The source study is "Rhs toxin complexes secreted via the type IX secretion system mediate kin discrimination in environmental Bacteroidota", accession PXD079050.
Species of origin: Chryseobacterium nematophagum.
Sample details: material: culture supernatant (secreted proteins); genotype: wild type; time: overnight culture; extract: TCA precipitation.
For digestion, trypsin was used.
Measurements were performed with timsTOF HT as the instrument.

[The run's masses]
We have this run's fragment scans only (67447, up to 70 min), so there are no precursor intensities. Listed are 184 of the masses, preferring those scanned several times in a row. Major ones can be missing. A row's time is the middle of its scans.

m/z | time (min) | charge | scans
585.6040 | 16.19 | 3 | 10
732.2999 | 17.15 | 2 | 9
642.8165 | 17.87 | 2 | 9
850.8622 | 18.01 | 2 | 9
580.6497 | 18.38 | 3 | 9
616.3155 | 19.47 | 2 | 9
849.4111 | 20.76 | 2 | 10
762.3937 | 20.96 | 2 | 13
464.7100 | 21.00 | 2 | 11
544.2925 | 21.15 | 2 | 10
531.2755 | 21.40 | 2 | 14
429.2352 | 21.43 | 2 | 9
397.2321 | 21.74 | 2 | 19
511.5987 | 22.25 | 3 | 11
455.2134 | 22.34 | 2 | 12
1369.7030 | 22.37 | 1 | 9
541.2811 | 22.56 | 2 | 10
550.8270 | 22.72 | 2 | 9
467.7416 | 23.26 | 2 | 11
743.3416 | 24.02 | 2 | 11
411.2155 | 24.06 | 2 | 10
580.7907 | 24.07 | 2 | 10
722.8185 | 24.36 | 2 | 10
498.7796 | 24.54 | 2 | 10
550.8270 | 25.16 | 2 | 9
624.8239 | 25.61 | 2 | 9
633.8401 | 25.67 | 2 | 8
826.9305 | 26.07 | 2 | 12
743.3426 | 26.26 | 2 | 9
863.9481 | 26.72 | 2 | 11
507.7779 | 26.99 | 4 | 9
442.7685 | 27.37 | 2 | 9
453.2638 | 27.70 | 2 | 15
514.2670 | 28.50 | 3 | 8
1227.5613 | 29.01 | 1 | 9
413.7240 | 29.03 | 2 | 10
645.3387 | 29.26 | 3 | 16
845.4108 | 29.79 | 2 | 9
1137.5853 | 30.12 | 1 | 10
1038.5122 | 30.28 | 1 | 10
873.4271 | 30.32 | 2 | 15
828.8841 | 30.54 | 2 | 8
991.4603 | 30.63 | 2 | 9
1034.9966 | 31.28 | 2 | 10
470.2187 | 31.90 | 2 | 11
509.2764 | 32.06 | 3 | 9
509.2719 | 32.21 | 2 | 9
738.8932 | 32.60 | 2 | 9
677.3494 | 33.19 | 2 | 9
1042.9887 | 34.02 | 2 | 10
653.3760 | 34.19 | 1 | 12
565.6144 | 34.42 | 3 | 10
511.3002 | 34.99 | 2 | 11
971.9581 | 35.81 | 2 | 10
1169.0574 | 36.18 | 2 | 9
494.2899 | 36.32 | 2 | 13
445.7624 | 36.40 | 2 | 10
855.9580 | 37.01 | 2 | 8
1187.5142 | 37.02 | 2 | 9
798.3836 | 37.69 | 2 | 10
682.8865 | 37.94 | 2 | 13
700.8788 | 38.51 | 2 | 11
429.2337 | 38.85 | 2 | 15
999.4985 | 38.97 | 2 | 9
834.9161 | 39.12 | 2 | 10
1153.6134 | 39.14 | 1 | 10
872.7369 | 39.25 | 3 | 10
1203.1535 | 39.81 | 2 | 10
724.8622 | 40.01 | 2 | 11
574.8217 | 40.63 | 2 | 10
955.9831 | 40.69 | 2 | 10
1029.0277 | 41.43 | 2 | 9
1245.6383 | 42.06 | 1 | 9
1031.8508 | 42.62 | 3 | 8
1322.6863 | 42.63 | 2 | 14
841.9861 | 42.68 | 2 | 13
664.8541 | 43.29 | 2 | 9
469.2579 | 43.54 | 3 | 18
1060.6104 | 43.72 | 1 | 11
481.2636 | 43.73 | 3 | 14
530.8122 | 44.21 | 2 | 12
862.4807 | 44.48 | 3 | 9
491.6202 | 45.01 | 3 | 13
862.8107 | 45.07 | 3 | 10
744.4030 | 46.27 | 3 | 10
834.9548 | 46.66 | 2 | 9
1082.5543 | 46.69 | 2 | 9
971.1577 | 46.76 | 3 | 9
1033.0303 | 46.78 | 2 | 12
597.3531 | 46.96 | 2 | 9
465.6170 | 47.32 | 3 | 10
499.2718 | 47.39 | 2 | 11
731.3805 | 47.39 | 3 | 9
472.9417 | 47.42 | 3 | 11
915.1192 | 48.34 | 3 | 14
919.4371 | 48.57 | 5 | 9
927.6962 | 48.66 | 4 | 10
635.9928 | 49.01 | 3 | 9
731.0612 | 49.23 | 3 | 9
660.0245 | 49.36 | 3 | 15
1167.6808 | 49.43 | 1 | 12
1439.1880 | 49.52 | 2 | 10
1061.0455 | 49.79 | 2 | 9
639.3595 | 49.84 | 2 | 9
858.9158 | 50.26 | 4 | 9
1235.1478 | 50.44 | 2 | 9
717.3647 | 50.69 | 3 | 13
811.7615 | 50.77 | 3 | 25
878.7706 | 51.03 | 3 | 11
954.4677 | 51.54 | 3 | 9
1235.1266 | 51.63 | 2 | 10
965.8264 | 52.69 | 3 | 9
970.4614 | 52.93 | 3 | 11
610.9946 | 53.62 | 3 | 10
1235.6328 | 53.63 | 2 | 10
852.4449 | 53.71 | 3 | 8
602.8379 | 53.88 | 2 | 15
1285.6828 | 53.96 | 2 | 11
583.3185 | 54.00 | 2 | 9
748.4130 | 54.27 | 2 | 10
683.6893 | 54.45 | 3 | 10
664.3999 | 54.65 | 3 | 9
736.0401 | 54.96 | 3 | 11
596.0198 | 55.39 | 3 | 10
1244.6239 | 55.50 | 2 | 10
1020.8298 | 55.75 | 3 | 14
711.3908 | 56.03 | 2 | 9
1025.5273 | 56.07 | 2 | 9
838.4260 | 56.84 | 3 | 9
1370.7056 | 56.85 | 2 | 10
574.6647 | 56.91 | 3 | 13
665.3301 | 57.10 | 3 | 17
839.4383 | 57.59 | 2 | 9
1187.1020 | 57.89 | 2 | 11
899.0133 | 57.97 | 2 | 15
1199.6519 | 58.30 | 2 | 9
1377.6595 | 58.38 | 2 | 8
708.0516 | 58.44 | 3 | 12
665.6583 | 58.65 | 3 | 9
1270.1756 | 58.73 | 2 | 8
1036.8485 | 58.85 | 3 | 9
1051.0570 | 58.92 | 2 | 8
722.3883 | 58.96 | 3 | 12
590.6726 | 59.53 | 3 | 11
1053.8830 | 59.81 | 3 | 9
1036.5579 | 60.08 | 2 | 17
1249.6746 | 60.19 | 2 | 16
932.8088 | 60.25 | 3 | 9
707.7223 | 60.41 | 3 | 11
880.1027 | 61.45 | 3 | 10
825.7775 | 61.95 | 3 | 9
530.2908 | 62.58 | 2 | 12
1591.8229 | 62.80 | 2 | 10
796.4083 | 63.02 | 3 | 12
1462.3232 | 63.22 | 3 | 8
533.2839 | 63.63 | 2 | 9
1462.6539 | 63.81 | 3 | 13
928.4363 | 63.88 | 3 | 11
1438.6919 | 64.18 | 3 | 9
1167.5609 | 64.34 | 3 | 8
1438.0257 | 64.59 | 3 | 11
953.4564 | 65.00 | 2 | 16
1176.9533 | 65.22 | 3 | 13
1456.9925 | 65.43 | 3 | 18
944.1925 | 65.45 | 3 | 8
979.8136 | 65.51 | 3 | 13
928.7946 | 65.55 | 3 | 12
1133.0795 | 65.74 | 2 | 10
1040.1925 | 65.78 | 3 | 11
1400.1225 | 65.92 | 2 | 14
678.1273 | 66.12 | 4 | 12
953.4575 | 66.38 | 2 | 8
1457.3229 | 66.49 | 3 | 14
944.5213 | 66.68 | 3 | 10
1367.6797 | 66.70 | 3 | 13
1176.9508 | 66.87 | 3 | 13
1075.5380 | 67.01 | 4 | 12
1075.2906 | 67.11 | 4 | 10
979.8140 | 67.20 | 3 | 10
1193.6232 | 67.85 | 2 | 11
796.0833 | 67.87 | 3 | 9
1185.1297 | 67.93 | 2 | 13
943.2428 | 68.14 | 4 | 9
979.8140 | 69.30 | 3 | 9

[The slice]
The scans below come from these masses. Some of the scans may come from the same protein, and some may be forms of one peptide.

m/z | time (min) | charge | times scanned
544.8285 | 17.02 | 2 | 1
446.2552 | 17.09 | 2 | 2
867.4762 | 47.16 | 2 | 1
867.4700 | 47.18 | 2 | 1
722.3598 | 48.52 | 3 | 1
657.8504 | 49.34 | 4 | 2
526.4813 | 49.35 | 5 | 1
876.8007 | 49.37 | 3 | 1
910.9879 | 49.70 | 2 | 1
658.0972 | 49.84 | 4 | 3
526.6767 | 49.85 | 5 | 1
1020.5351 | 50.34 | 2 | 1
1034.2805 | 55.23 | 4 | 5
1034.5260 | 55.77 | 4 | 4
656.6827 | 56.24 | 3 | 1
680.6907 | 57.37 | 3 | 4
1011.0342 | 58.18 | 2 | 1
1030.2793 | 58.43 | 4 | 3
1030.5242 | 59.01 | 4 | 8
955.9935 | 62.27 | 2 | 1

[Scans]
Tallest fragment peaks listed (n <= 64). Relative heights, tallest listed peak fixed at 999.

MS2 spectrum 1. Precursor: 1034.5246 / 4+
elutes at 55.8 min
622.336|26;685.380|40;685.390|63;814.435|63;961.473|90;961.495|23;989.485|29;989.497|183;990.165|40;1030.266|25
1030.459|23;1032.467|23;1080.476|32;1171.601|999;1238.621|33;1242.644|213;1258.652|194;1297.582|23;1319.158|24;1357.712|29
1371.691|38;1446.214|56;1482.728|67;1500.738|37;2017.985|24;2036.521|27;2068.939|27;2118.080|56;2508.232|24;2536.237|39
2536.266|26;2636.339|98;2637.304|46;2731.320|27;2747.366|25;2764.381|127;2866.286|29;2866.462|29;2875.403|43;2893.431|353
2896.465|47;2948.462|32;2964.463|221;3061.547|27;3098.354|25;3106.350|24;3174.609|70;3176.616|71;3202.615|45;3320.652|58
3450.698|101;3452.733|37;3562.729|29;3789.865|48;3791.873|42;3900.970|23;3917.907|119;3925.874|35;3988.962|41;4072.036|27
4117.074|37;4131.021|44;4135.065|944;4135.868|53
Assignment: FSDNENLIIKFPDAEGNIKNYIVQ[+0.9840]EAPIM[+15.9949]EPELQAK [more likely than not]; else FSDNENLIIKFPDAEGNIKN[+0.9840]YIVQEAPIM[+15.9949]EPELQAK [less likely]
The peaks do not settle the modification site.
Source protein: T9SS C-terminal target domain-containing protein (D1632_16740, A0A3M7L8S5)
Explained peaks for the leading candidate:
m/z 685.390: y6
m/z 814.435: y7
m/z 961.473: y8
m/z 1030.266: parent-NH3++++
m/z 1171.601: y10
m/z 1242.644: y11
m/z 1371.691: y12
m/z 1482.728: b26++
m/z 1500.738: y13
m/z 2017.985: b18
m/z 2118.080: y18
m/z 2536.266: b22
m/z 2747.366: b24-NH3
m/z 2764.381: b24
m/z 2875.403: b25-H2O
m/z 2893.431: b25
m/z 2964.463: b26
m/z 3061.547: b27
m/z 3174.609: b28
m/z 3202.615: y28
m/z 3450.698: b30
m/z 3789.865: b33
m/z 3900.970: y34
m/z 3917.907: b34
m/z 3988.962: b35
m/z 4135.065: parent

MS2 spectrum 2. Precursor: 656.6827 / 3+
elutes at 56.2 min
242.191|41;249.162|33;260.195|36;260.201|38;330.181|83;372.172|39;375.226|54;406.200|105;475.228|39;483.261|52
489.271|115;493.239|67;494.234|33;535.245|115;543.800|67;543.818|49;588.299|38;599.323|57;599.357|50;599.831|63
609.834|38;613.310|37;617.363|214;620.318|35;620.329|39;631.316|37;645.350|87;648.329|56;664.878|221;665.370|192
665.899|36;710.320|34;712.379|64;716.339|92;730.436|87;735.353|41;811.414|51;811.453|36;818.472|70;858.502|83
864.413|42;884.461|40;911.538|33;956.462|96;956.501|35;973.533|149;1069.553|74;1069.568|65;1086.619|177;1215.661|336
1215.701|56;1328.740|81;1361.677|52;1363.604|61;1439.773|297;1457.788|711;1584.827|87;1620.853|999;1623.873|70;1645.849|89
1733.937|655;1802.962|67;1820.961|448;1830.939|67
Assignment: FSLYELELDQIKNDLK [almost certain]
Source protein: T9SS C-terminal target domain-containing protein (D1632_16740, A0A3M7L8S5)
Explained peaks:
m/z 260.195: y2
m/z 330.181: b3-H2O
m/z 375.226: y3
m/z 406.200: int LYE
m/z 489.271: y4
m/z 493.239: b4-H2O
m/z 535.245: int YELE
m/z 543.818: y9++
m/z 599.323: y10-H2O++
m/z 599.357: y5-H2O
m/z 599.831: y10-NH3++
m/z 617.363: y5
m/z 664.878: y11++
m/z 730.436: y6
m/z 858.502: y7
m/z 864.413: b7-H2O
m/z 956.501: y8-NH3
m/z 973.533: y8
m/z 1086.619: y9
m/z 1215.661: y10
m/z 1328.740: y11
m/z 1439.773: y12-H2O
m/z 1457.788: y12
m/z 1620.853: y13
m/z 1733.937: y14
m/z 1802.962: y15-H2O
m/z 1820.961: y15

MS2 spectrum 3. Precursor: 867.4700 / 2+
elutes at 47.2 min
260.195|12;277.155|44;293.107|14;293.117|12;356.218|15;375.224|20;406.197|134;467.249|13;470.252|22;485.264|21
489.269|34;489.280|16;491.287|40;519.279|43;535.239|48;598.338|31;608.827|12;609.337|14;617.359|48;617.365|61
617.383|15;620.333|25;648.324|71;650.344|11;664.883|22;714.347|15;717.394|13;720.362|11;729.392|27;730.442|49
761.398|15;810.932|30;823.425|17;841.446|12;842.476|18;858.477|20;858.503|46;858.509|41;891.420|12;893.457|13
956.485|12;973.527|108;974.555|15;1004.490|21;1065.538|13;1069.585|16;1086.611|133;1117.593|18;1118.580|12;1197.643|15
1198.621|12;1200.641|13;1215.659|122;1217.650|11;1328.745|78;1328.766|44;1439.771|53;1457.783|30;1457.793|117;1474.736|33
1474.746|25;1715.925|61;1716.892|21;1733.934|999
Against scan 2, the neutral mass is about 234.10 Da lighter. Recurring here: that scan's y6, y7, y8, y9, y10, y11, y11++ and y12.
Assignment: LYELELDQIKNDLK [almost certain]
Source protein: T9SS C-terminal target domain-containing protein (D1632_16740, A0A3M7L8S5)
Explained peaks:
m/z 260.195: y2
m/z 277.155: b2
m/z 356.218: int LEL
m/z 375.224: y3
m/z 406.197: b3
m/z 485.264: int ELEL
m/z 489.269: y4
m/z 491.287: a4
m/z 519.279: b4
m/z 535.239: int YELE
m/z 617.359: y5
m/z 620.333: a5
m/z 648.324: b5
m/z 664.883: y11++
m/z 729.392: y12++
m/z 730.442: y6
m/z 761.398: b6
m/z 810.932: y13++
m/z 858.477: parent-H2O++
m/z 858.503: y7
m/z 973.527: y8
m/z 1004.490: b8
m/z 1069.585: y9-NH3
m/z 1086.611: y9
m/z 1117.593: b9
m/z 1197.643: y10-H2O
m/z 1198.621: y10-NH3
m/z 1215.659: y10
m/z 1328.745: y11
m/z 1439.771: y12-H2O
m/z 1457.783: y12
m/z 1474.746: b12
m/z 1733.934: parent

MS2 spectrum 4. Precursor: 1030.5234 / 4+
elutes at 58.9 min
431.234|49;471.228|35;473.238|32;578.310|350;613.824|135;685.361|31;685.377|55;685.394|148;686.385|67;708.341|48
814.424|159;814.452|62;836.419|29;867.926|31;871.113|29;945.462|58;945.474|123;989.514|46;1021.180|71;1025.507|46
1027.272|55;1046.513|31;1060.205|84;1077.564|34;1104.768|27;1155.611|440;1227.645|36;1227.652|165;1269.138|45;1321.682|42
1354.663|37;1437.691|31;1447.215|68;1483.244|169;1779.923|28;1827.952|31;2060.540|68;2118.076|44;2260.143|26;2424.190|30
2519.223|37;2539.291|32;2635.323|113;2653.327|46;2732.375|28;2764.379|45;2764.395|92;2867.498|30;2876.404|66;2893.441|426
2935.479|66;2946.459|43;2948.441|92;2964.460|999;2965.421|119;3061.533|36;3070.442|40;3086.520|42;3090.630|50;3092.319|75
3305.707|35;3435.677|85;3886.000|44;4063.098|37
Assignment: FSDNENLIIKFPDAEGNIKN[+0.9840]YIVQEAPIMEPELQAK [less likely]; else FSDNENLIIKFPDAEGN[+0.9840]IKNYIVQEAPIMEPELQAK [less likely]
The peaks do not settle the modification site.
Source protein: T9SS C-terminal target domain-containing protein (D1632_16740, A0A3M7L8S5), if the peptide is right
Explained peaks for the leading candidate:
m/z 471.228: int PIME
m/z 473.238: y8++
m/z 578.310: y10++
m/z 613.824: y11++
m/z 685.394: y6
m/z 814.424: y7
m/z 945.474: y8
m/z 1021.180: b27+++
m/z 1046.513: b9
m/z 1155.611: y10
m/z 1269.138: b22++
m/z 1321.682: b11
m/z 1447.215: b25++
m/z 2424.190: b21
m/z 2519.223: b22-H2O
m/z 2764.379: b24
m/z 2876.404: b25-NH3
m/z 2893.441: b25
m/z 2946.459: b26-H2O
m/z 2964.460: b26
m/z 3061.533: b27

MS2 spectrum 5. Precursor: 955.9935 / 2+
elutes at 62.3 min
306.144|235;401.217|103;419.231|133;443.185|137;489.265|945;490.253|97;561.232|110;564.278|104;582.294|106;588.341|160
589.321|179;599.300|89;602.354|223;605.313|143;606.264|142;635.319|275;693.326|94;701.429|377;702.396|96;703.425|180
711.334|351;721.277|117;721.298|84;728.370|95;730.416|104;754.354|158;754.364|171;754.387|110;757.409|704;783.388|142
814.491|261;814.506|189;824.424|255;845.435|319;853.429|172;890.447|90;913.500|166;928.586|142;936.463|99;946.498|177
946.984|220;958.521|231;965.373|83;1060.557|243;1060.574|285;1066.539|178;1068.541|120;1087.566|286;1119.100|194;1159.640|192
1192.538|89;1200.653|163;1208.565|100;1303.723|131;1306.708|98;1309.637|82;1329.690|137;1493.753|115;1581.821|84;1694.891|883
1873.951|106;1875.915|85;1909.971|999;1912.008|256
Assignment: AFSLYELELDQIKNDL [almost certain]
Source protein: T9SS C-terminal target domain-containing protein (D1632_16740, A0A3M7L8S5)
Explained peaks:
m/z 306.144: b3
m/z 401.217: b4-H2O
m/z 419.231: b4
m/z 489.265: y4
m/z 564.278: b5-H2O
m/z 582.294: b5
m/z 602.354: y5
m/z 693.326: b6-H2O
m/z 711.334: b6
m/z 730.416: y6
m/z 824.424: b7
m/z 845.435: y7
m/z 890.447: b15++
m/z 946.984: parent-H2O++
m/z 958.521: y8
m/z 1066.539: b9
m/z 1087.566: y9
m/z 1200.653: y10
m/z 1309.637: b11
m/z 1329.690: y11

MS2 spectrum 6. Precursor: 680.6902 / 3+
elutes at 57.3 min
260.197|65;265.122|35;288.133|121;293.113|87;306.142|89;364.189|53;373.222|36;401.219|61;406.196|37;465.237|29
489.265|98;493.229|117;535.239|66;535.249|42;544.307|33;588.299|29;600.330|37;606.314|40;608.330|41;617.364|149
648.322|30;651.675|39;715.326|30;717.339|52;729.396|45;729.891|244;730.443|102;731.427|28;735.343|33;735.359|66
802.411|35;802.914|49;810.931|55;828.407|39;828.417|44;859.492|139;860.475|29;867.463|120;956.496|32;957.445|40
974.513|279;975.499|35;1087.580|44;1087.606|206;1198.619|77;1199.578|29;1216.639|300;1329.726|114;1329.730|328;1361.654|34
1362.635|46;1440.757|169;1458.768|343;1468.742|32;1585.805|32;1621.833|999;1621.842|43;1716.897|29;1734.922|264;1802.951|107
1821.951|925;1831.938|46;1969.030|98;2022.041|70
Relative to scan 2, the neutral mass is about 72.02 Da heavier. Recurring here: that scan's y2, y4, y5 and y6.
Assignment: AFSLYELELDQ[+0.9840]IKNDLK [almost certain]
Source protein: T9SS C-terminal target domain-containing protein (D1632_16740, A0A3M7L8S5)
Explained peaks:
m/z 260.197: y2
m/z 288.133: b3-H2O
m/z 293.113: int YE
m/z 306.142: b3
m/z 364.189: int SLY
m/z 401.219: b4-H2O
m/z 406.196: int LYE
m/z 489.265: y4
m/z 493.229: int SLYE
m/z 535.239: int YELE
m/z 544.307: y9++
m/z 600.330: y5-NH3
m/z 617.364: y5
m/z 729.891: y12++
m/z 730.443: y6
m/z 802.411: y13-H2O++
m/z 802.914: y13-NH3++
m/z 859.492: y7
m/z 956.496: y8-H2O
m/z 974.513: y8
m/z 1087.606: y9
m/z 1198.619: y10-H2O
m/z 1216.639: y10
m/z 1329.726: y11
m/z 1440.757: y12-H2O
m/z 1458.768: y12
m/z 1621.833: y13
m/z 1716.897: y14-H2O
m/z 1734.922: y14
m/z 1821.951: y15
m/z 1969.030: y16

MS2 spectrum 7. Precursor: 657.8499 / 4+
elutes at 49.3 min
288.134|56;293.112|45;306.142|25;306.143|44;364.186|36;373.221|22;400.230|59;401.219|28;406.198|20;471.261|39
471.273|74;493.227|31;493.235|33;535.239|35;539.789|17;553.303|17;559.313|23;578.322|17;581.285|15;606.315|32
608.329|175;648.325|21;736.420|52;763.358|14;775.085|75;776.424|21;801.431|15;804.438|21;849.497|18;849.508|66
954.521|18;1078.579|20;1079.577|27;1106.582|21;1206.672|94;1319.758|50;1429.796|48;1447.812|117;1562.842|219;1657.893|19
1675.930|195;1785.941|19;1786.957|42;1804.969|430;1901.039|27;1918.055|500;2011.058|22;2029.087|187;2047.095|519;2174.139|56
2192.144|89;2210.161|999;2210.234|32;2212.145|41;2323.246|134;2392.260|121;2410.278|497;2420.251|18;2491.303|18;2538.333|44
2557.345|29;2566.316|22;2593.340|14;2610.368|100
Against scan 5, the neutral mass is about 717.40 Da heavier. Recurring here: scan 5's b3. Shifted by that mass: scan 5's y4 to 1206.672 (y10 here), y5 to 1319.758 (y11 here), y6 to 1447.812 (y12 here), y7 to 1562.842 (y13 here), y8 to 1675.930 (y14 here).
Assignment: AFSLYELELDQIKNDLKHAPQR [almost certain]
Source protein: T9SS C-terminal target domain-containing protein (D1632_16740, A0A3M7L8S5)
Explained peaks:
m/z 288.134: b3-H2O
m/z 293.112: int YE
m/z 306.143: b3
m/z 364.186: int SLY
m/z 400.230: y3
m/z 401.219: b4-H2O
m/z 406.198: int LYE
m/z 471.273: y4
m/z 493.227: int SLYE
m/z 535.239: int YELE
m/z 539.789: y9++
m/z 559.313: y14+++
m/z 608.329: y5
m/z 736.420: y6
m/z 775.085: y19+++
m/z 849.508: y7
m/z 1078.579: y9
m/z 1206.672: y10
m/z 1319.758: y11
m/z 1429.796: y12-H2O
m/z 1447.812: y12
m/z 1562.842: y13
m/z 1675.930: y14
m/z 1786.957: y15-H2O
m/z 1804.969: y15
m/z 1901.039: y16-NH3
m/z 1918.055: y16
m/z 2029.087: y17-H2O
m/z 2047.095: y17
m/z 2192.144: y18-H2O
m/z 2210.161: y18
m/z 2212.145: b19-NH3
m/z 2323.246: y19
m/z 2392.260: y20-H2O
m/z 2410.278: y20
m/z 2557.345: y21

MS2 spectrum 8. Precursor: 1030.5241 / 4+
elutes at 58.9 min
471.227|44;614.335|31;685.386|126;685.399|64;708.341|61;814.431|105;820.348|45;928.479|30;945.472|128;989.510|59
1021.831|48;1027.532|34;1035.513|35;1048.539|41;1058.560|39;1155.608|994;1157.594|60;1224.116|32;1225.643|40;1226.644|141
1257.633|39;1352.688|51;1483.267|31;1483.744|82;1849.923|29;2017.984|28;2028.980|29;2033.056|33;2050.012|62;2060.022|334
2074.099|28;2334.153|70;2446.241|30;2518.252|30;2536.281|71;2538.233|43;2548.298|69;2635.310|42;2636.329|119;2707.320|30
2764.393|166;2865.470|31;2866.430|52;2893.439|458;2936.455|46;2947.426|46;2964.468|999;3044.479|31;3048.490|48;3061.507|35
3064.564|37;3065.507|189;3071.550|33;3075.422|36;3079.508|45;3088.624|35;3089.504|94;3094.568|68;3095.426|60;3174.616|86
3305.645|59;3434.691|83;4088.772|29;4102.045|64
Assignment: FSDNENLIIKFPDAEGNIKNYIVQEAPIMEPELQAK via the M+1 peak [about even]; else FSDNENLIIKFPDAEGNIKN[+0.9840]YIVQEAPIMEPELQAK [less likely]
The extra dalton could be deamidation or an isotope peak.
Source protein: T9SS C-terminal target domain-containing protein (D1632_16740, A0A3M7L8S5), if the peptide is right
Explained peaks for the leading candidate:
m/z 471.227: int PIME
m/z 685.386: y6
m/z 814.431: y7
m/z 820.348: b7
m/z 945.472: y8
m/z 1058.560: y9
m/z 1155.608: y10
m/z 1226.644: y11
m/z 1483.744: y13
m/z 2017.984: b18
m/z 2518.252: b22-H2O
m/z 2536.281: b22

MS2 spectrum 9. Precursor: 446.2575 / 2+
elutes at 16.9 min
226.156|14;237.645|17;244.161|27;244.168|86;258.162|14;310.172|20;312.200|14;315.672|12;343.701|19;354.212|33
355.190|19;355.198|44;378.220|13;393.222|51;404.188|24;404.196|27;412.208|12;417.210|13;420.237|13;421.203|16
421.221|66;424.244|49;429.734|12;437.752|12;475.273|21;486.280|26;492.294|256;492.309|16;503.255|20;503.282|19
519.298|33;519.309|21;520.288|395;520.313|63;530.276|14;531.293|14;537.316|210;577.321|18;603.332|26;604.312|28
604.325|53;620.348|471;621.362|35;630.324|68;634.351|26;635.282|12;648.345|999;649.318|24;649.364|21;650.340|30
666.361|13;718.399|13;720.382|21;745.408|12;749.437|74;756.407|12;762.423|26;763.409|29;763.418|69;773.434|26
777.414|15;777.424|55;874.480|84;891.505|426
Assignment: TRYVQPK [almost certain]
Source protein: T9SS C-terminal target domain-containing protein (D1632_16740, A0A3M7L8S5)
Explained peaks:
m/z 226.156: y2-H2O
m/z 244.168: y2
m/z 315.672: b5-H2O++
m/z 354.212: y3-H2O
m/z 355.198: y3-NH3
m/z 393.222: a3
m/z 404.196: b3-NH3
m/z 421.221: b3
m/z 492.294: a4
m/z 503.255: b4-NH3
m/z 520.288: b4
m/z 630.324: b5-H2O
m/z 634.351: y5
m/z 648.345: b5
m/z 745.408: b6
m/z 773.434: y6-NH3
m/z 891.505: parent

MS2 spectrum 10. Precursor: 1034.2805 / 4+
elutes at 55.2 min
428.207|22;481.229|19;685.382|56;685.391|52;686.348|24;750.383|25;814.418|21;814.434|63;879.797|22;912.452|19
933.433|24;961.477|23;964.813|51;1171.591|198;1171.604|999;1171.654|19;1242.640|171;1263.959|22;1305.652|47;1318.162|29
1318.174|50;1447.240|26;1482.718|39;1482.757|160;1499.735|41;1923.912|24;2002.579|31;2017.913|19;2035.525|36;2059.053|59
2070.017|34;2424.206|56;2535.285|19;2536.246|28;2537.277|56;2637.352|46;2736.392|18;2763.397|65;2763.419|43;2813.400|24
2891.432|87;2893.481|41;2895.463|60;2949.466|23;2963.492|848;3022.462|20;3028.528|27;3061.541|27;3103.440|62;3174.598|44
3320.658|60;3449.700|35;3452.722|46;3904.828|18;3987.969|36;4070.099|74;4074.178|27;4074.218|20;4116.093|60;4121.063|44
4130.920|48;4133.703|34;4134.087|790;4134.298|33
Assignment: FSDNENLIIKFPDAEGNIKNYIVQEAPIM[+15.9949]EPELQAK [highly likely]
Source protein: T9SS C-terminal target domain-containing protein (D1632_16740, A0A3M7L8S5)
Explained peaks:
m/z 481.229: y8++
m/z 685.391: y6
m/z 686.348: y12++
m/z 750.383: y13++
m/z 814.434: y7
m/z 933.433: b8
m/z 961.477: y8
m/z 964.813: b25+++
m/z 1171.604: y10
m/z 1242.640: y11
m/z 1318.174: b23++
m/z 1482.718: y13-NH3
m/z 1499.735: y13
m/z 2536.246: b22
m/z 2763.397: b24
m/z 2813.400: y25
m/z 2963.492: b26
m/z 3320.658: b29
m/z 3449.700: b30
m/z 3987.969: b35
m/z 4134.087: parent

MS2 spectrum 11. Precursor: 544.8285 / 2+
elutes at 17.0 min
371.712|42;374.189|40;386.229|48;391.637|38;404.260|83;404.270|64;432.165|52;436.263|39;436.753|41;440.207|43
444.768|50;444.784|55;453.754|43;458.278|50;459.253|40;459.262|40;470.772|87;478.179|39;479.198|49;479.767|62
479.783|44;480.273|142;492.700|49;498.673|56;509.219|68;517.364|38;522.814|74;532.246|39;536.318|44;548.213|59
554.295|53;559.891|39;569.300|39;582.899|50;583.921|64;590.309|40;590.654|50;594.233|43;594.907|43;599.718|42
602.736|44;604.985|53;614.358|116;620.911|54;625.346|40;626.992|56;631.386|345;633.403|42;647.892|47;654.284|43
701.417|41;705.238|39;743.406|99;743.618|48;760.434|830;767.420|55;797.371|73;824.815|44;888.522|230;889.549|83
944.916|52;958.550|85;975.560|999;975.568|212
Assignment: ISKENLKTR [almost certain]
Source protein: T9SS C-terminal target domain-containing protein (D1632_16740, A0A3M7L8S5)
Explained peaks:
m/z 371.712: y6-H2O++
m/z 404.260: y3
m/z 444.768: y7++
m/z 479.767: y8-NH3++
m/z 536.318: parent-NH3++
m/z 554.295: b5-H2O
m/z 614.358: y5-NH3
m/z 631.386: y5
m/z 743.406: y6-NH3
m/z 760.434: y6
m/z 888.522: y7
m/z 958.550: y8-NH3
m/z 975.560: y8

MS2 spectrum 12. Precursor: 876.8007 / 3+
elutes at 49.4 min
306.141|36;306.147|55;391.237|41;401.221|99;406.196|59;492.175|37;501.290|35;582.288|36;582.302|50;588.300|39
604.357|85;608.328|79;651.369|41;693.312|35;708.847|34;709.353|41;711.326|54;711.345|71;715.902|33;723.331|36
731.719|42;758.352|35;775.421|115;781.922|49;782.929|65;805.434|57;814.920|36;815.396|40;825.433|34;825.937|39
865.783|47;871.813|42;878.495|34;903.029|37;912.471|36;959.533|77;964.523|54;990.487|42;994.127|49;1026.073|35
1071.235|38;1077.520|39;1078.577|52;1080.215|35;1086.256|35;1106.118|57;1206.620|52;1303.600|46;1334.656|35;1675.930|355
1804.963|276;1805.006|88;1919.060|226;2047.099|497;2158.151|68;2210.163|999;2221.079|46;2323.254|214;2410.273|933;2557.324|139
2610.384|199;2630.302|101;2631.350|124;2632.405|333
Same neutral mass as scan 7, in a different charge state and at about the same time. Shared peaks include scan 7's y9, y14, y15, y17, y18, y19, y20 and y21.
Assignment: AFSLYELELDQIKNDLKHAPQR [almost certain]
Source protein: T9SS C-terminal target domain-containing protein (D1632_16740, A0A3M7L8S5)
Explained peaks:
m/z 306.147: b3
m/z 401.221: b4-H2O
m/z 406.196: int LYE
m/z 582.288: b5
m/z 608.328: y5
m/z 651.369: y11-H2O++
m/z 693.312: b6-H2O
m/z 711.326: b6
m/z 715.902: y12-NH3++
m/z 781.922: y13++
m/z 959.533: y16++
m/z 964.523: y8
m/z 1078.577: y9
m/z 1675.930: y14
m/z 1804.963: y15
m/z 2047.099: y17
m/z 2158.151: b18
m/z 2210.163: y18
m/z 2323.254: y19
m/z 2410.273: y20
m/z 2557.324: y21

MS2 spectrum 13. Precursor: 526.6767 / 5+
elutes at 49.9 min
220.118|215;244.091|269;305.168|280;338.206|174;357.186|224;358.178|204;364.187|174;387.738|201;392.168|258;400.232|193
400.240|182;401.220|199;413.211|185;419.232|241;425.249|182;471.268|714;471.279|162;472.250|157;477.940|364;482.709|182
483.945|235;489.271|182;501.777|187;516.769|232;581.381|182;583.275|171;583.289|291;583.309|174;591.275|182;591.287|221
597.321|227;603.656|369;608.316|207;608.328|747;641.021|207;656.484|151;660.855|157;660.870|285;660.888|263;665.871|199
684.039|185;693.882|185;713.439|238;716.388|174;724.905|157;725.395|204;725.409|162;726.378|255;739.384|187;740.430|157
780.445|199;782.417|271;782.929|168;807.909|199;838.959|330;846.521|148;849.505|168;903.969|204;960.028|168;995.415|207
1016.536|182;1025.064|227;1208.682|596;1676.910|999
Relative to scan 12, this peptide measures about 0.97 Da heavier. Recurring here: scan 12's y5. Moved by the same mass, divided by the ion's charge: scan 12's y13++ to 782.417, y14 to 1676.910, y16++ to 960.028.
Assignment: AFSLYELELDQIKN[+0.9840]DLKHAPQR [more likely than not]; else AFSLYELELDQ[+0.9840]IKNDLKHAPQR [less likely]
The peaks do not settle the modification site.
Source protein: T9SS C-terminal target domain-containing protein (D1632_16740, A0A3M7L8S5)
Explained peaks for the leading candidate:
m/z 364.187: int SLY
m/z 400.232: y3
m/z 401.220: b4-H2O
m/z 419.232: b4
m/z 471.268: y4
m/z 608.328: y5
m/z 660.870: y11++
m/z 716.388: y12-NH3++
m/z 724.905: y12++
m/z 725.409: y12++ isotope
m/z 782.417: y13++
m/z 838.959: y14++
m/z 849.505: y7
m/z 960.028: y16++
m/z 1676.910: y14

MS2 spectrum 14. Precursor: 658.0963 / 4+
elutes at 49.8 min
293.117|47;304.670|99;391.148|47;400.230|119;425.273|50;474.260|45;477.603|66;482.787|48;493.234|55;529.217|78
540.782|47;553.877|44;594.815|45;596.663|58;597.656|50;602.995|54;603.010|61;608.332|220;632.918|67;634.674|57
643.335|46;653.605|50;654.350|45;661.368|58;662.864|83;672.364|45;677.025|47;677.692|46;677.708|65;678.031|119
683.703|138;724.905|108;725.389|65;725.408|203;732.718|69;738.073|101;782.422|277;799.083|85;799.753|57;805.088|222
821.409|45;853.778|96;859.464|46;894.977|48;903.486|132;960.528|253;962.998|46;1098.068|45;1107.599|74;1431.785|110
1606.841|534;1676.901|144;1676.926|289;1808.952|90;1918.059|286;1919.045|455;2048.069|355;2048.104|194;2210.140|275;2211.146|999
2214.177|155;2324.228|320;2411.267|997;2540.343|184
Against scan 12, this peptide measures about 0.98 Da heavier. The peaks in common include scan 12's y5. Moved by the same mass, divided by the ion's charge: scan 12's y13++ to 782.422, y14 to 1676.901, y17 to 2048.069, y18 to 2211.146, y19 to 2324.228.
Assignment: AFSLYELELDQIKN[+0.9840]DLKHAPQR [about even]; else AFSLYELELDQ[+0.9840]IKNDLKHAPQR [about even]
The peaks do not settle the modification site.
Source protein: T9SS C-terminal target domain-containing protein (D1632_16740, A0A3M7L8S5)
Explained peaks for the leading candidate:
m/z 293.117: int YE
m/z 304.670: y5++
m/z 400.230: y3
m/z 474.260: y8-NH3++
m/z 493.234: int SLYE
m/z 608.332: y5
m/z 653.605: parent-H2O++++
m/z 724.905: y12++
m/z 782.422: y13++
m/z 894.977: y15-NH3++
m/z 903.486: y15++
m/z 1431.785: y12-NH3
m/z 1676.901: y14
m/z 1919.045: y16
m/z 2048.069: y17
m/z 2211.146: y18
m/z 2324.228: y19
m/z 2411.267: y20
m/z 2540.343: y21-H2O

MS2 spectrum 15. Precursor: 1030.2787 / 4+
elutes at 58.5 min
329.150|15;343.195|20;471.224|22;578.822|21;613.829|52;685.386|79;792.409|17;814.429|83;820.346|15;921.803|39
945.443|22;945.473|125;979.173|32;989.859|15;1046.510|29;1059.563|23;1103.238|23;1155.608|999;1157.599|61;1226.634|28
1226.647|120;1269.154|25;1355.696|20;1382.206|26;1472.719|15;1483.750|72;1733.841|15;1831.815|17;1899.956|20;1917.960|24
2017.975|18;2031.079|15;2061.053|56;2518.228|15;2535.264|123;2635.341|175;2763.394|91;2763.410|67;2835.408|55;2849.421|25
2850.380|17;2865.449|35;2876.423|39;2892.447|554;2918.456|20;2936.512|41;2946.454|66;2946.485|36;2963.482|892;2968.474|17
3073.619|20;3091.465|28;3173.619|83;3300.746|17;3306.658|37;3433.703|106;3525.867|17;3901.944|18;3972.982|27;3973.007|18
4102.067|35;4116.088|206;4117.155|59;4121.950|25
Compared with scan 10, this peptide measures about 16.01 Da lighter. Shared peaks include scan 10's b24, b26, y6 and y7. Moved by the same mass: scan 10's b30 to 3433.703, y8 to 945.473, y10 to 1155.608, y11 to 1226.647, y13 to 1483.750.
Assignment: FSDNENLIIKFPDAEGNIKNYIVQEAPIMEPELQAK [highly likely]
Source protein: T9SS C-terminal target domain-containing protein (D1632_16740, A0A3M7L8S5)
Explained peaks:
m/z 343.195: y6++
m/z 471.224: int PIME
m/z 613.829: y11++
m/z 685.386: y6
m/z 814.429: y7
m/z 820.346: b7
m/z 921.803: b24+++
m/z 945.473: y8
m/z 1046.510: b9
m/z 1155.608: y10
m/z 1226.647: y11
m/z 1355.696: y12
m/z 1382.206: b24++
m/z 1483.750: y13
m/z 1733.841: b15
m/z 2017.975: b18
m/z 2635.341: b23
m/z 2763.394: b24
m/z 2892.447: b25
m/z 2946.454: b26-NH3
m/z 2963.482: b26
m/z 3173.619: b28
m/z 3433.703: b30
m/z 3525.867: y31

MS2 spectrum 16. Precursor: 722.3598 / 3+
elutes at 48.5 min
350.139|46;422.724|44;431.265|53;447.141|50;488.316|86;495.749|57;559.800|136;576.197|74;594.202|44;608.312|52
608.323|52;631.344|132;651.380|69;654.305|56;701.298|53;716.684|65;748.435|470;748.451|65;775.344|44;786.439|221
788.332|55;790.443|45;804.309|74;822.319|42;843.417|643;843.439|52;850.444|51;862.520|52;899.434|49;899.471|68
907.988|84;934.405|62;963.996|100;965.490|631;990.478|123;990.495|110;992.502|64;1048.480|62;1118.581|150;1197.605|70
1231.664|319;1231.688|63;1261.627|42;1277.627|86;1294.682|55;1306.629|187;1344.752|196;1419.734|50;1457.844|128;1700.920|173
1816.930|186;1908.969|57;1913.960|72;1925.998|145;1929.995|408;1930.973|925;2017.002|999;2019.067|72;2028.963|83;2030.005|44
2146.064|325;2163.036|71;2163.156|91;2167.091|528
Assignment: FSDN[+0.9840]ENLIIKFPDAEGNIK [less likely]
Source protein: T9SS C-terminal target domain-containing protein (D1632_16740, A0A3M7L8S5), if the peptide is right
Explained peaks:
m/z 350.139: b3
m/z 431.265: y4
m/z 495.749: y9++
m/z 559.800: y10++
m/z 576.197: b5-H2O
m/z 594.202: b5
m/z 631.344: y6
m/z 716.684: parent-NH3+++
m/z 786.439: y14++
m/z 804.309: b7-NH3
m/z 843.417: y8
m/z 899.471: y16-H2O++
m/z 934.405: b8
m/z 990.495: y9
m/z 1118.581: y10
m/z 1231.664: y11
m/z 1344.752: y12
m/z 1419.734: b12
m/z 1457.844: y13
m/z 1700.920: y15
m/z 1913.960: y17-NH3
m/z 1930.973: y17

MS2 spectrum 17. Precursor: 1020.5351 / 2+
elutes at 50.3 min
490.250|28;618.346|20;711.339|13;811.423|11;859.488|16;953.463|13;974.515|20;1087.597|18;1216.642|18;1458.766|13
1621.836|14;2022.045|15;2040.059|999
Same neutral mass as scan 6, in a different charge state, but 7 min earlier. A modification may sit on another residue here, which would move the fragments between the two sites. The peaks in common include scan 6's y7, y8, y9, y10, y12 and y13.
Assignment: AFSLYELELDQIKN[+0.9840]DLK [highly likely]
Source protein: T9SS C-terminal target domain-containing protein (D1632_16740, A0A3M7L8S5)
Explained peaks:
m/z 490.250: y4
m/z 618.346: y5
m/z 711.339: b6
m/z 811.423: y13++
m/z 859.488: y7
m/z 953.463: b8
m/z 974.515: y8
m/z 1087.597: y9
m/z 1216.642: y10
m/z 1458.766: y12
m/z 1621.836: y13
m/z 2040.059: parent

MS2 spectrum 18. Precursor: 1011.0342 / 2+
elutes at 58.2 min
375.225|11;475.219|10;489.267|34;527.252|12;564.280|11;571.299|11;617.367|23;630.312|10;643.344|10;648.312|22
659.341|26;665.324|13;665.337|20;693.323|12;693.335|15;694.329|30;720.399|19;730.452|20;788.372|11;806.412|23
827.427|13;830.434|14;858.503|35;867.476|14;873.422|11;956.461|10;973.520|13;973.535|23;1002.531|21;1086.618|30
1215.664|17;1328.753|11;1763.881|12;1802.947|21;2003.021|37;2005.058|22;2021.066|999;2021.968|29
Compared with scan 6, the neutral mass is about 18.99 Da lighter. Recurring here: scan 6's y4, y5 and y6. Shifted by that mass: scan 6's y15 to 1802.947.
Assignment: AFS[-18.0106]LYELELDQIKNDLK [highly likely]; else AFSLYE[-18.0106]LELDQIKNDLK [less likely]
The peaks do not settle the modification site.
Source protein: T9SS C-terminal target domain-containing protein (D1632_16740, A0A3M7L8S5)
Explained peaks for the leading candidate:
m/z 375.225: y3
m/z 489.267: y4
m/z 564.280: b5
m/z 617.367: y5
m/z 693.323: b6
m/z 720.399: y12-H2O++
m/z 730.452: y6
m/z 806.412: b7
m/z 858.503: y7
m/z 867.476: y14++
m/z 973.535: y8
m/z 1002.531: parent-NH3++
m/z 1086.618: y9
m/z 1215.664: y10
m/z 1328.753: y11
m/z 1802.947: y15
m/z 2021.066: parent

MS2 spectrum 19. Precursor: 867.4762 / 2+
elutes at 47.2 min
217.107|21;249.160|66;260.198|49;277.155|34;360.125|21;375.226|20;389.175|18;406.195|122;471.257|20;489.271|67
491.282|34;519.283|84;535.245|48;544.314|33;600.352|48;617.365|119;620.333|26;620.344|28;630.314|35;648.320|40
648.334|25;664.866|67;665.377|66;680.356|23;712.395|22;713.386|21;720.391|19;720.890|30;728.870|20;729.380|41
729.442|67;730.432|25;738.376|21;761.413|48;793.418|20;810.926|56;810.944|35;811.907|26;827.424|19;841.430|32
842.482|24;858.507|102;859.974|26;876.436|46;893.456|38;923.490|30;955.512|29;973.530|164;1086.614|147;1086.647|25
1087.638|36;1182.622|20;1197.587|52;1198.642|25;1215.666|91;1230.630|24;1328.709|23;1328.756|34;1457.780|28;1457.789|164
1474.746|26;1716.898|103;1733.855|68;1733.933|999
The same precursor as scan 3 and at about the same time. Recurring here: scan 3's y6, y7, y8, y9, y10, y11, y12 and y13++.
Assignment: LYELELDQIKNDLK [almost certain]
Source protein: T9SS C-terminal target domain-containing protein (D1632_16740, A0A3M7L8S5)
Explained peaks:
m/z 249.160: a2
m/z 260.198: y2
m/z 277.155: b2
m/z 375.226: y3
m/z 406.195: b3
m/z 471.257: y4-H2O
m/z 489.271: y4
m/z 519.283: b4
m/z 535.245: int YELE
m/z 617.365: y5
m/z 620.333: a5
m/z 630.314: b5-H2O
m/z 648.320: b5
m/z 664.866: y11++
m/z 680.356: b11++
m/z 720.391: y12-H2O++
m/z 720.890: y12-NH3++
m/z 728.870: b12-H2O++
m/z 730.432: y6
m/z 761.413: b6
m/z 810.926: y13++
m/z 858.507: y7
m/z 876.436: b7
m/z 955.512: y8-H2O
m/z 973.530: y8
m/z 1086.614: y9
m/z 1198.642: y10-NH3
m/z 1215.666: y10
m/z 1328.756: y11
m/z 1457.789: y12
m/z 1474.746: b12
m/z 1733.933: parent

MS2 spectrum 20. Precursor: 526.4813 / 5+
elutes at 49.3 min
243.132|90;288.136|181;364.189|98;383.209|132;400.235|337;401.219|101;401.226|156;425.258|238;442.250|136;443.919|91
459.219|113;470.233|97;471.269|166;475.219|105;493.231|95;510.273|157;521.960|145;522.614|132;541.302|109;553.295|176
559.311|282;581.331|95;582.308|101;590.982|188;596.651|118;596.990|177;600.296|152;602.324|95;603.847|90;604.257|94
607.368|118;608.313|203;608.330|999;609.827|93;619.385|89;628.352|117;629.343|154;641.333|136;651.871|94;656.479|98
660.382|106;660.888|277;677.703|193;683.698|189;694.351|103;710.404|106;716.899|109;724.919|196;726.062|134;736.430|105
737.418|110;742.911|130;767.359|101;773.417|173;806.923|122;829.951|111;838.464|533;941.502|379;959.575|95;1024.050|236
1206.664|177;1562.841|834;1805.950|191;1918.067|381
Same neutral mass as scan 7, at another charge and at about the same time. Recurring here: scan 7's y3, y4, y5, y6, y10, y13, y14+++ and y16.
Assignment: AFSLYELELDQIKNDLKHAPQR [almost certain]
Source protein: T9SS C-terminal target domain-containing protein (D1632_16740, A0A3M7L8S5)
Explained peaks:
m/z 243.132: int EL
m/z 288.136: b3-H2O
m/z 364.189: int SLY
m/z 383.209: y3-NH3
m/z 400.235: y3
m/z 401.219: b4-H2O
m/z 425.258: y7++
m/z 471.269: y4
m/z 493.231: int SLYE
m/z 559.311: y14+++
m/z 602.324: y15+++
m/z 603.847: y10++
m/z 608.330: y5
m/z 651.871: y11-NH3++
m/z 660.382: y11++
m/z 736.430: y6
m/z 773.417: y13-NH3++
m/z 829.951: y14-NH3++
m/z 838.464: y14++
m/z 1024.050: y17++
m/z 1206.664: y10
m/z 1562.841: y13
m/z 1918.067: y16

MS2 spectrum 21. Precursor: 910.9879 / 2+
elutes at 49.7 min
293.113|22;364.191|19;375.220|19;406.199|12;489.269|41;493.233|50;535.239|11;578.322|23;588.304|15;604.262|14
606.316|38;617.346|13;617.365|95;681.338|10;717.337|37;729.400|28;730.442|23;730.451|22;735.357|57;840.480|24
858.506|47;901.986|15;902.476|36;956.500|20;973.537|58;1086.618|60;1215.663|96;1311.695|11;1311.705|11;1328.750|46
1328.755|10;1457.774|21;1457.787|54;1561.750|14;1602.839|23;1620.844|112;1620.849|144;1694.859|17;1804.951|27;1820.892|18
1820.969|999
Compared with scan 19, the neutral mass is about 87.02 Da heavier. Shared peaks include that scan's y5, y6, y7, y8, y9, y10, y11 and y12. Shifted by that mass: that scan's b4 to 606.316 (b5 here), b5 to 735.357 (b6 here).
Assignment: SLYELELDQIKNDLK [almost certain]
Source protein: T9SS C-terminal target domain-containing protein (D1632_16740, A0A3M7L8S5)
Explained peaks:
m/z 293.113: int YE
m/z 364.191: b3
m/z 375.220: y3
m/z 406.199: int LYE
m/z 489.269: y4
m/z 493.233: b4
m/z 535.239: int YELE
m/z 578.322: a5
m/z 588.304: b5-H2O
m/z 606.316: b5
m/z 617.365: y5
m/z 729.400: y12++
m/z 730.442: y6
m/z 735.357: b6
m/z 858.506: y7
m/z 901.986: parent-H2O++
m/z 902.476: parent-NH3++
m/z 956.500: y8-NH3
m/z 973.537: y8
m/z 1086.618: y9
m/z 1215.663: y10
m/z 1311.705: y11-NH3
m/z 1328.750: y11
m/z 1457.787: y12
m/z 1602.839: y13-H2O
m/z 1620.849: y13
m/z 1820.969: parent

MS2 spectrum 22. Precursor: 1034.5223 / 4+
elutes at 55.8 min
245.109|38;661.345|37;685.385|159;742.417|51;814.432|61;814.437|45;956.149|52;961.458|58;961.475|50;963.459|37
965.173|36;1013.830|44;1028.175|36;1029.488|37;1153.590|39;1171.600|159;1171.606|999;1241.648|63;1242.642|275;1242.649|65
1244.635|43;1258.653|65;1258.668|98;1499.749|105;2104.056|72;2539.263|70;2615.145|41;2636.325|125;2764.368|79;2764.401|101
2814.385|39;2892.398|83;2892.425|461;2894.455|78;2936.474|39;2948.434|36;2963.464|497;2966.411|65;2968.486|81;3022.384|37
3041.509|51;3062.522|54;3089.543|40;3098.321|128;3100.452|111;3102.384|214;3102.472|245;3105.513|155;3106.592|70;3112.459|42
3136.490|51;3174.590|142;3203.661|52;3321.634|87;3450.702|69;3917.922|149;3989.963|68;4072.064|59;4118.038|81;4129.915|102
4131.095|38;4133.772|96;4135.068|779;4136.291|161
Assignment: FSDNENLIIKFPDAEGNIKN[+0.9840]YIVQEAPIM[+15.9949]EPELQAK [about even]; else FSDNENLIIKFPDAEGN[+0.9840]IKNYIVQEAPIM[+15.9949]EPELQAK [less likely]
The peaks do not settle the modification site.
Source protein: T9SS C-terminal target domain-containing protein (D1632_16740, A0A3M7L8S5), if the peptide is right
Explained peaks for the leading candidate:
m/z 661.345: b11++
m/z 685.385: y6
m/z 814.432: y7
m/z 961.458: y8
m/z 1029.488: b9-NH3
m/z 1153.590: y10-H2O
m/z 1171.600: y10
m/z 1242.642: y11
m/z 1499.749: y13
m/z 2636.325: b23
m/z 2764.368: b24
m/z 2814.385: y25
m/z 3089.543: y27
m/z 3174.590: b28
m/z 3321.634: b29
m/z 3450.702: b30
m/z 3917.922: b34
m/z 4135.068: parent

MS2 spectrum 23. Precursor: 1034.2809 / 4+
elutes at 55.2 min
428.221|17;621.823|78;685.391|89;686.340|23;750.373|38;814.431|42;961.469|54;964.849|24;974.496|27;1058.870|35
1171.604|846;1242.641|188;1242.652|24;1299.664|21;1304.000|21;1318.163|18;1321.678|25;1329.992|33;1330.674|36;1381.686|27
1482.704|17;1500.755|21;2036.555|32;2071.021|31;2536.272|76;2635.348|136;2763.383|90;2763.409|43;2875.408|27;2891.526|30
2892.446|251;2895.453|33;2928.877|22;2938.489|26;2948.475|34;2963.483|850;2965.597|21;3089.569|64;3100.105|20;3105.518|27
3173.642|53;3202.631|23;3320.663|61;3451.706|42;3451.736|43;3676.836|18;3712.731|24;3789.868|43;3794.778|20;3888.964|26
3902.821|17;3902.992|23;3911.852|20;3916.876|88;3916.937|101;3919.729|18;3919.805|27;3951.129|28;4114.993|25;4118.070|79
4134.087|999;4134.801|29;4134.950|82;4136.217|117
The same precursor as scan 10 and at about the same time. Recurring here: scan 10's b29, y6, y7, y8, y10, y11, y12++ and y13++.
Assignment: FSDNENLIIKFPDAEGNIKNYIVQEAPIM[+15.9949]EPELQAK [highly likely]
Source protein: T9SS C-terminal target domain-containing protein (D1632_16740, A0A3M7L8S5)
Explained peaks:
m/z 621.823: y11++
m/z 685.391: y6
m/z 686.340: y12++
m/z 750.373: y13++
m/z 814.431: y7
m/z 961.469: y8
m/z 1171.604: y10
m/z 1242.641: y11
m/z 1318.163: b23++
m/z 1321.678: b11
m/z 1329.992: b35+++
m/z 1482.704: y13-NH3
m/z 2536.272: b22
m/z 2635.348: b23
m/z 2763.409: b24
m/z 2875.408: b25-NH3
m/z 2892.446: b25
m/z 2963.483: b26
m/z 3173.642: b28
m/z 3320.663: b29
m/z 3888.964: a34
m/z 3916.937: b34
m/z 4134.087: parent

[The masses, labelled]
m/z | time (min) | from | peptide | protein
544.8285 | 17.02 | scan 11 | ISKENLKTR | T9SS C-terminal target domain-containing protein (A0A3M7L8S5)
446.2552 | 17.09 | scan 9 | TRYVQPK | T9SS C-terminal target domain-containing protein (A0A3M7L8S5)
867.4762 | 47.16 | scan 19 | LYELELDQIKNDLK | T9SS C-terminal target domain-containing protein (A0A3M7L8S5)
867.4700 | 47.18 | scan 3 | LYELELDQIKNDLK | T9SS C-terminal target domain-containing protein (A0A3M7L8S5)
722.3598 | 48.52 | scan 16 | FSDN[+0.9840]ENLIIKFPDAEGNIK (only a guess) | T9SS C-terminal target domain-containing protein (A0A3M7L8S5), if the peptide is right
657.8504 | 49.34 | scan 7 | AFSLYELELDQIKNDLKHAPQR | T9SS C-terminal target domain-containing protein (A0A3M7L8S5)
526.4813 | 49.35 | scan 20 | AFSLYELELDQIKNDLKHAPQR | T9SS C-terminal target domain-containing protein (A0A3M7L8S5)
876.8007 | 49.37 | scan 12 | AFSLYELELDQIKNDLKHAPQR | T9SS C-terminal target domain-containing protein (A0A3M7L8S5)
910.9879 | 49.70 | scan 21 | SLYELELDQIKNDLK | T9SS C-terminal target domain-containing protein (A0A3M7L8S5)
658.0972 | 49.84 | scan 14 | AFSLYELELDQIKN[+0.9840]DLKHAPQR (site uncertain) | T9SS C-terminal target domain-containing protein (A0A3M7L8S5)
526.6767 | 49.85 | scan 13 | AFSLYELELDQIKN[+0.9840]DLKHAPQR (site uncertain) | T9SS C-terminal target domain-containing protein (A0A3M7L8S5)
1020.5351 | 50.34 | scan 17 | AFSLYELELDQIKN[+0.9840]DLK | T9SS C-terminal target domain-containing protein (A0A3M7L8S5)
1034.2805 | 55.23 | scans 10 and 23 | FSDNENLIIKFPDAEGNIKNYIVQEAPIM[+15.9949]EPELQAK | T9SS C-terminal target domain-containing protein (A0A3M7L8S5)
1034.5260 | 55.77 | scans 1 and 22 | FSDNENLIIKFPDAEGNIKNYIVQ[+0.9840]EAPIM[+15.9949]EPELQAK (site uncertain) | T9SS C-terminal target domain-containing protein (A0A3M7L8S5)
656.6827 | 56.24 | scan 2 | FSLYELELDQIKNDLK | T9SS C-terminal target domain-containing protein (A0A3M7L8S5)
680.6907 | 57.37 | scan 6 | AFSLYELELDQ[+0.9840]IKNDLK | T9SS C-terminal target domain-containing protein (A0A3M7L8S5)
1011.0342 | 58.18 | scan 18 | AFS[-18.0106]LYELELDQIKNDLK (site uncertain) | T9SS C-terminal target domain-containing protein (A0A3M7L8S5)
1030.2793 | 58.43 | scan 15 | FSDNENLIIKFPDAEGNIKNYIVQEAPIMEPELQAK | T9SS C-terminal target domain-containing protein (A0A3M7L8S5)
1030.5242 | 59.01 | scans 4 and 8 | FSDNENLIIKFPDAEGNIKNYIVQEAPIMEPELQAK via the M+1 peak (uncertain) | T9SS C-terminal target domain-containing protein (A0A3M7L8S5), if the peptide is right
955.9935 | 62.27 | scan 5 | AFSLYELELDQIKNDL | T9SS C-terminal target domain-containing protein (A0A3M7L8S5)

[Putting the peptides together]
- Scans 1, 2, 3, 5, 6, 7, 9, 10, 11, 12, 13, 14, 15, 17, 18, 19, 20, 21 and 23: 9 peptides of T9SS C-terminal target domain-containing protein (D1632_16740, A0A3M7L8S5). These scans cover residues 32-103 of its 732 residues. Scans 4, 8, 16 and 22 may belong here too.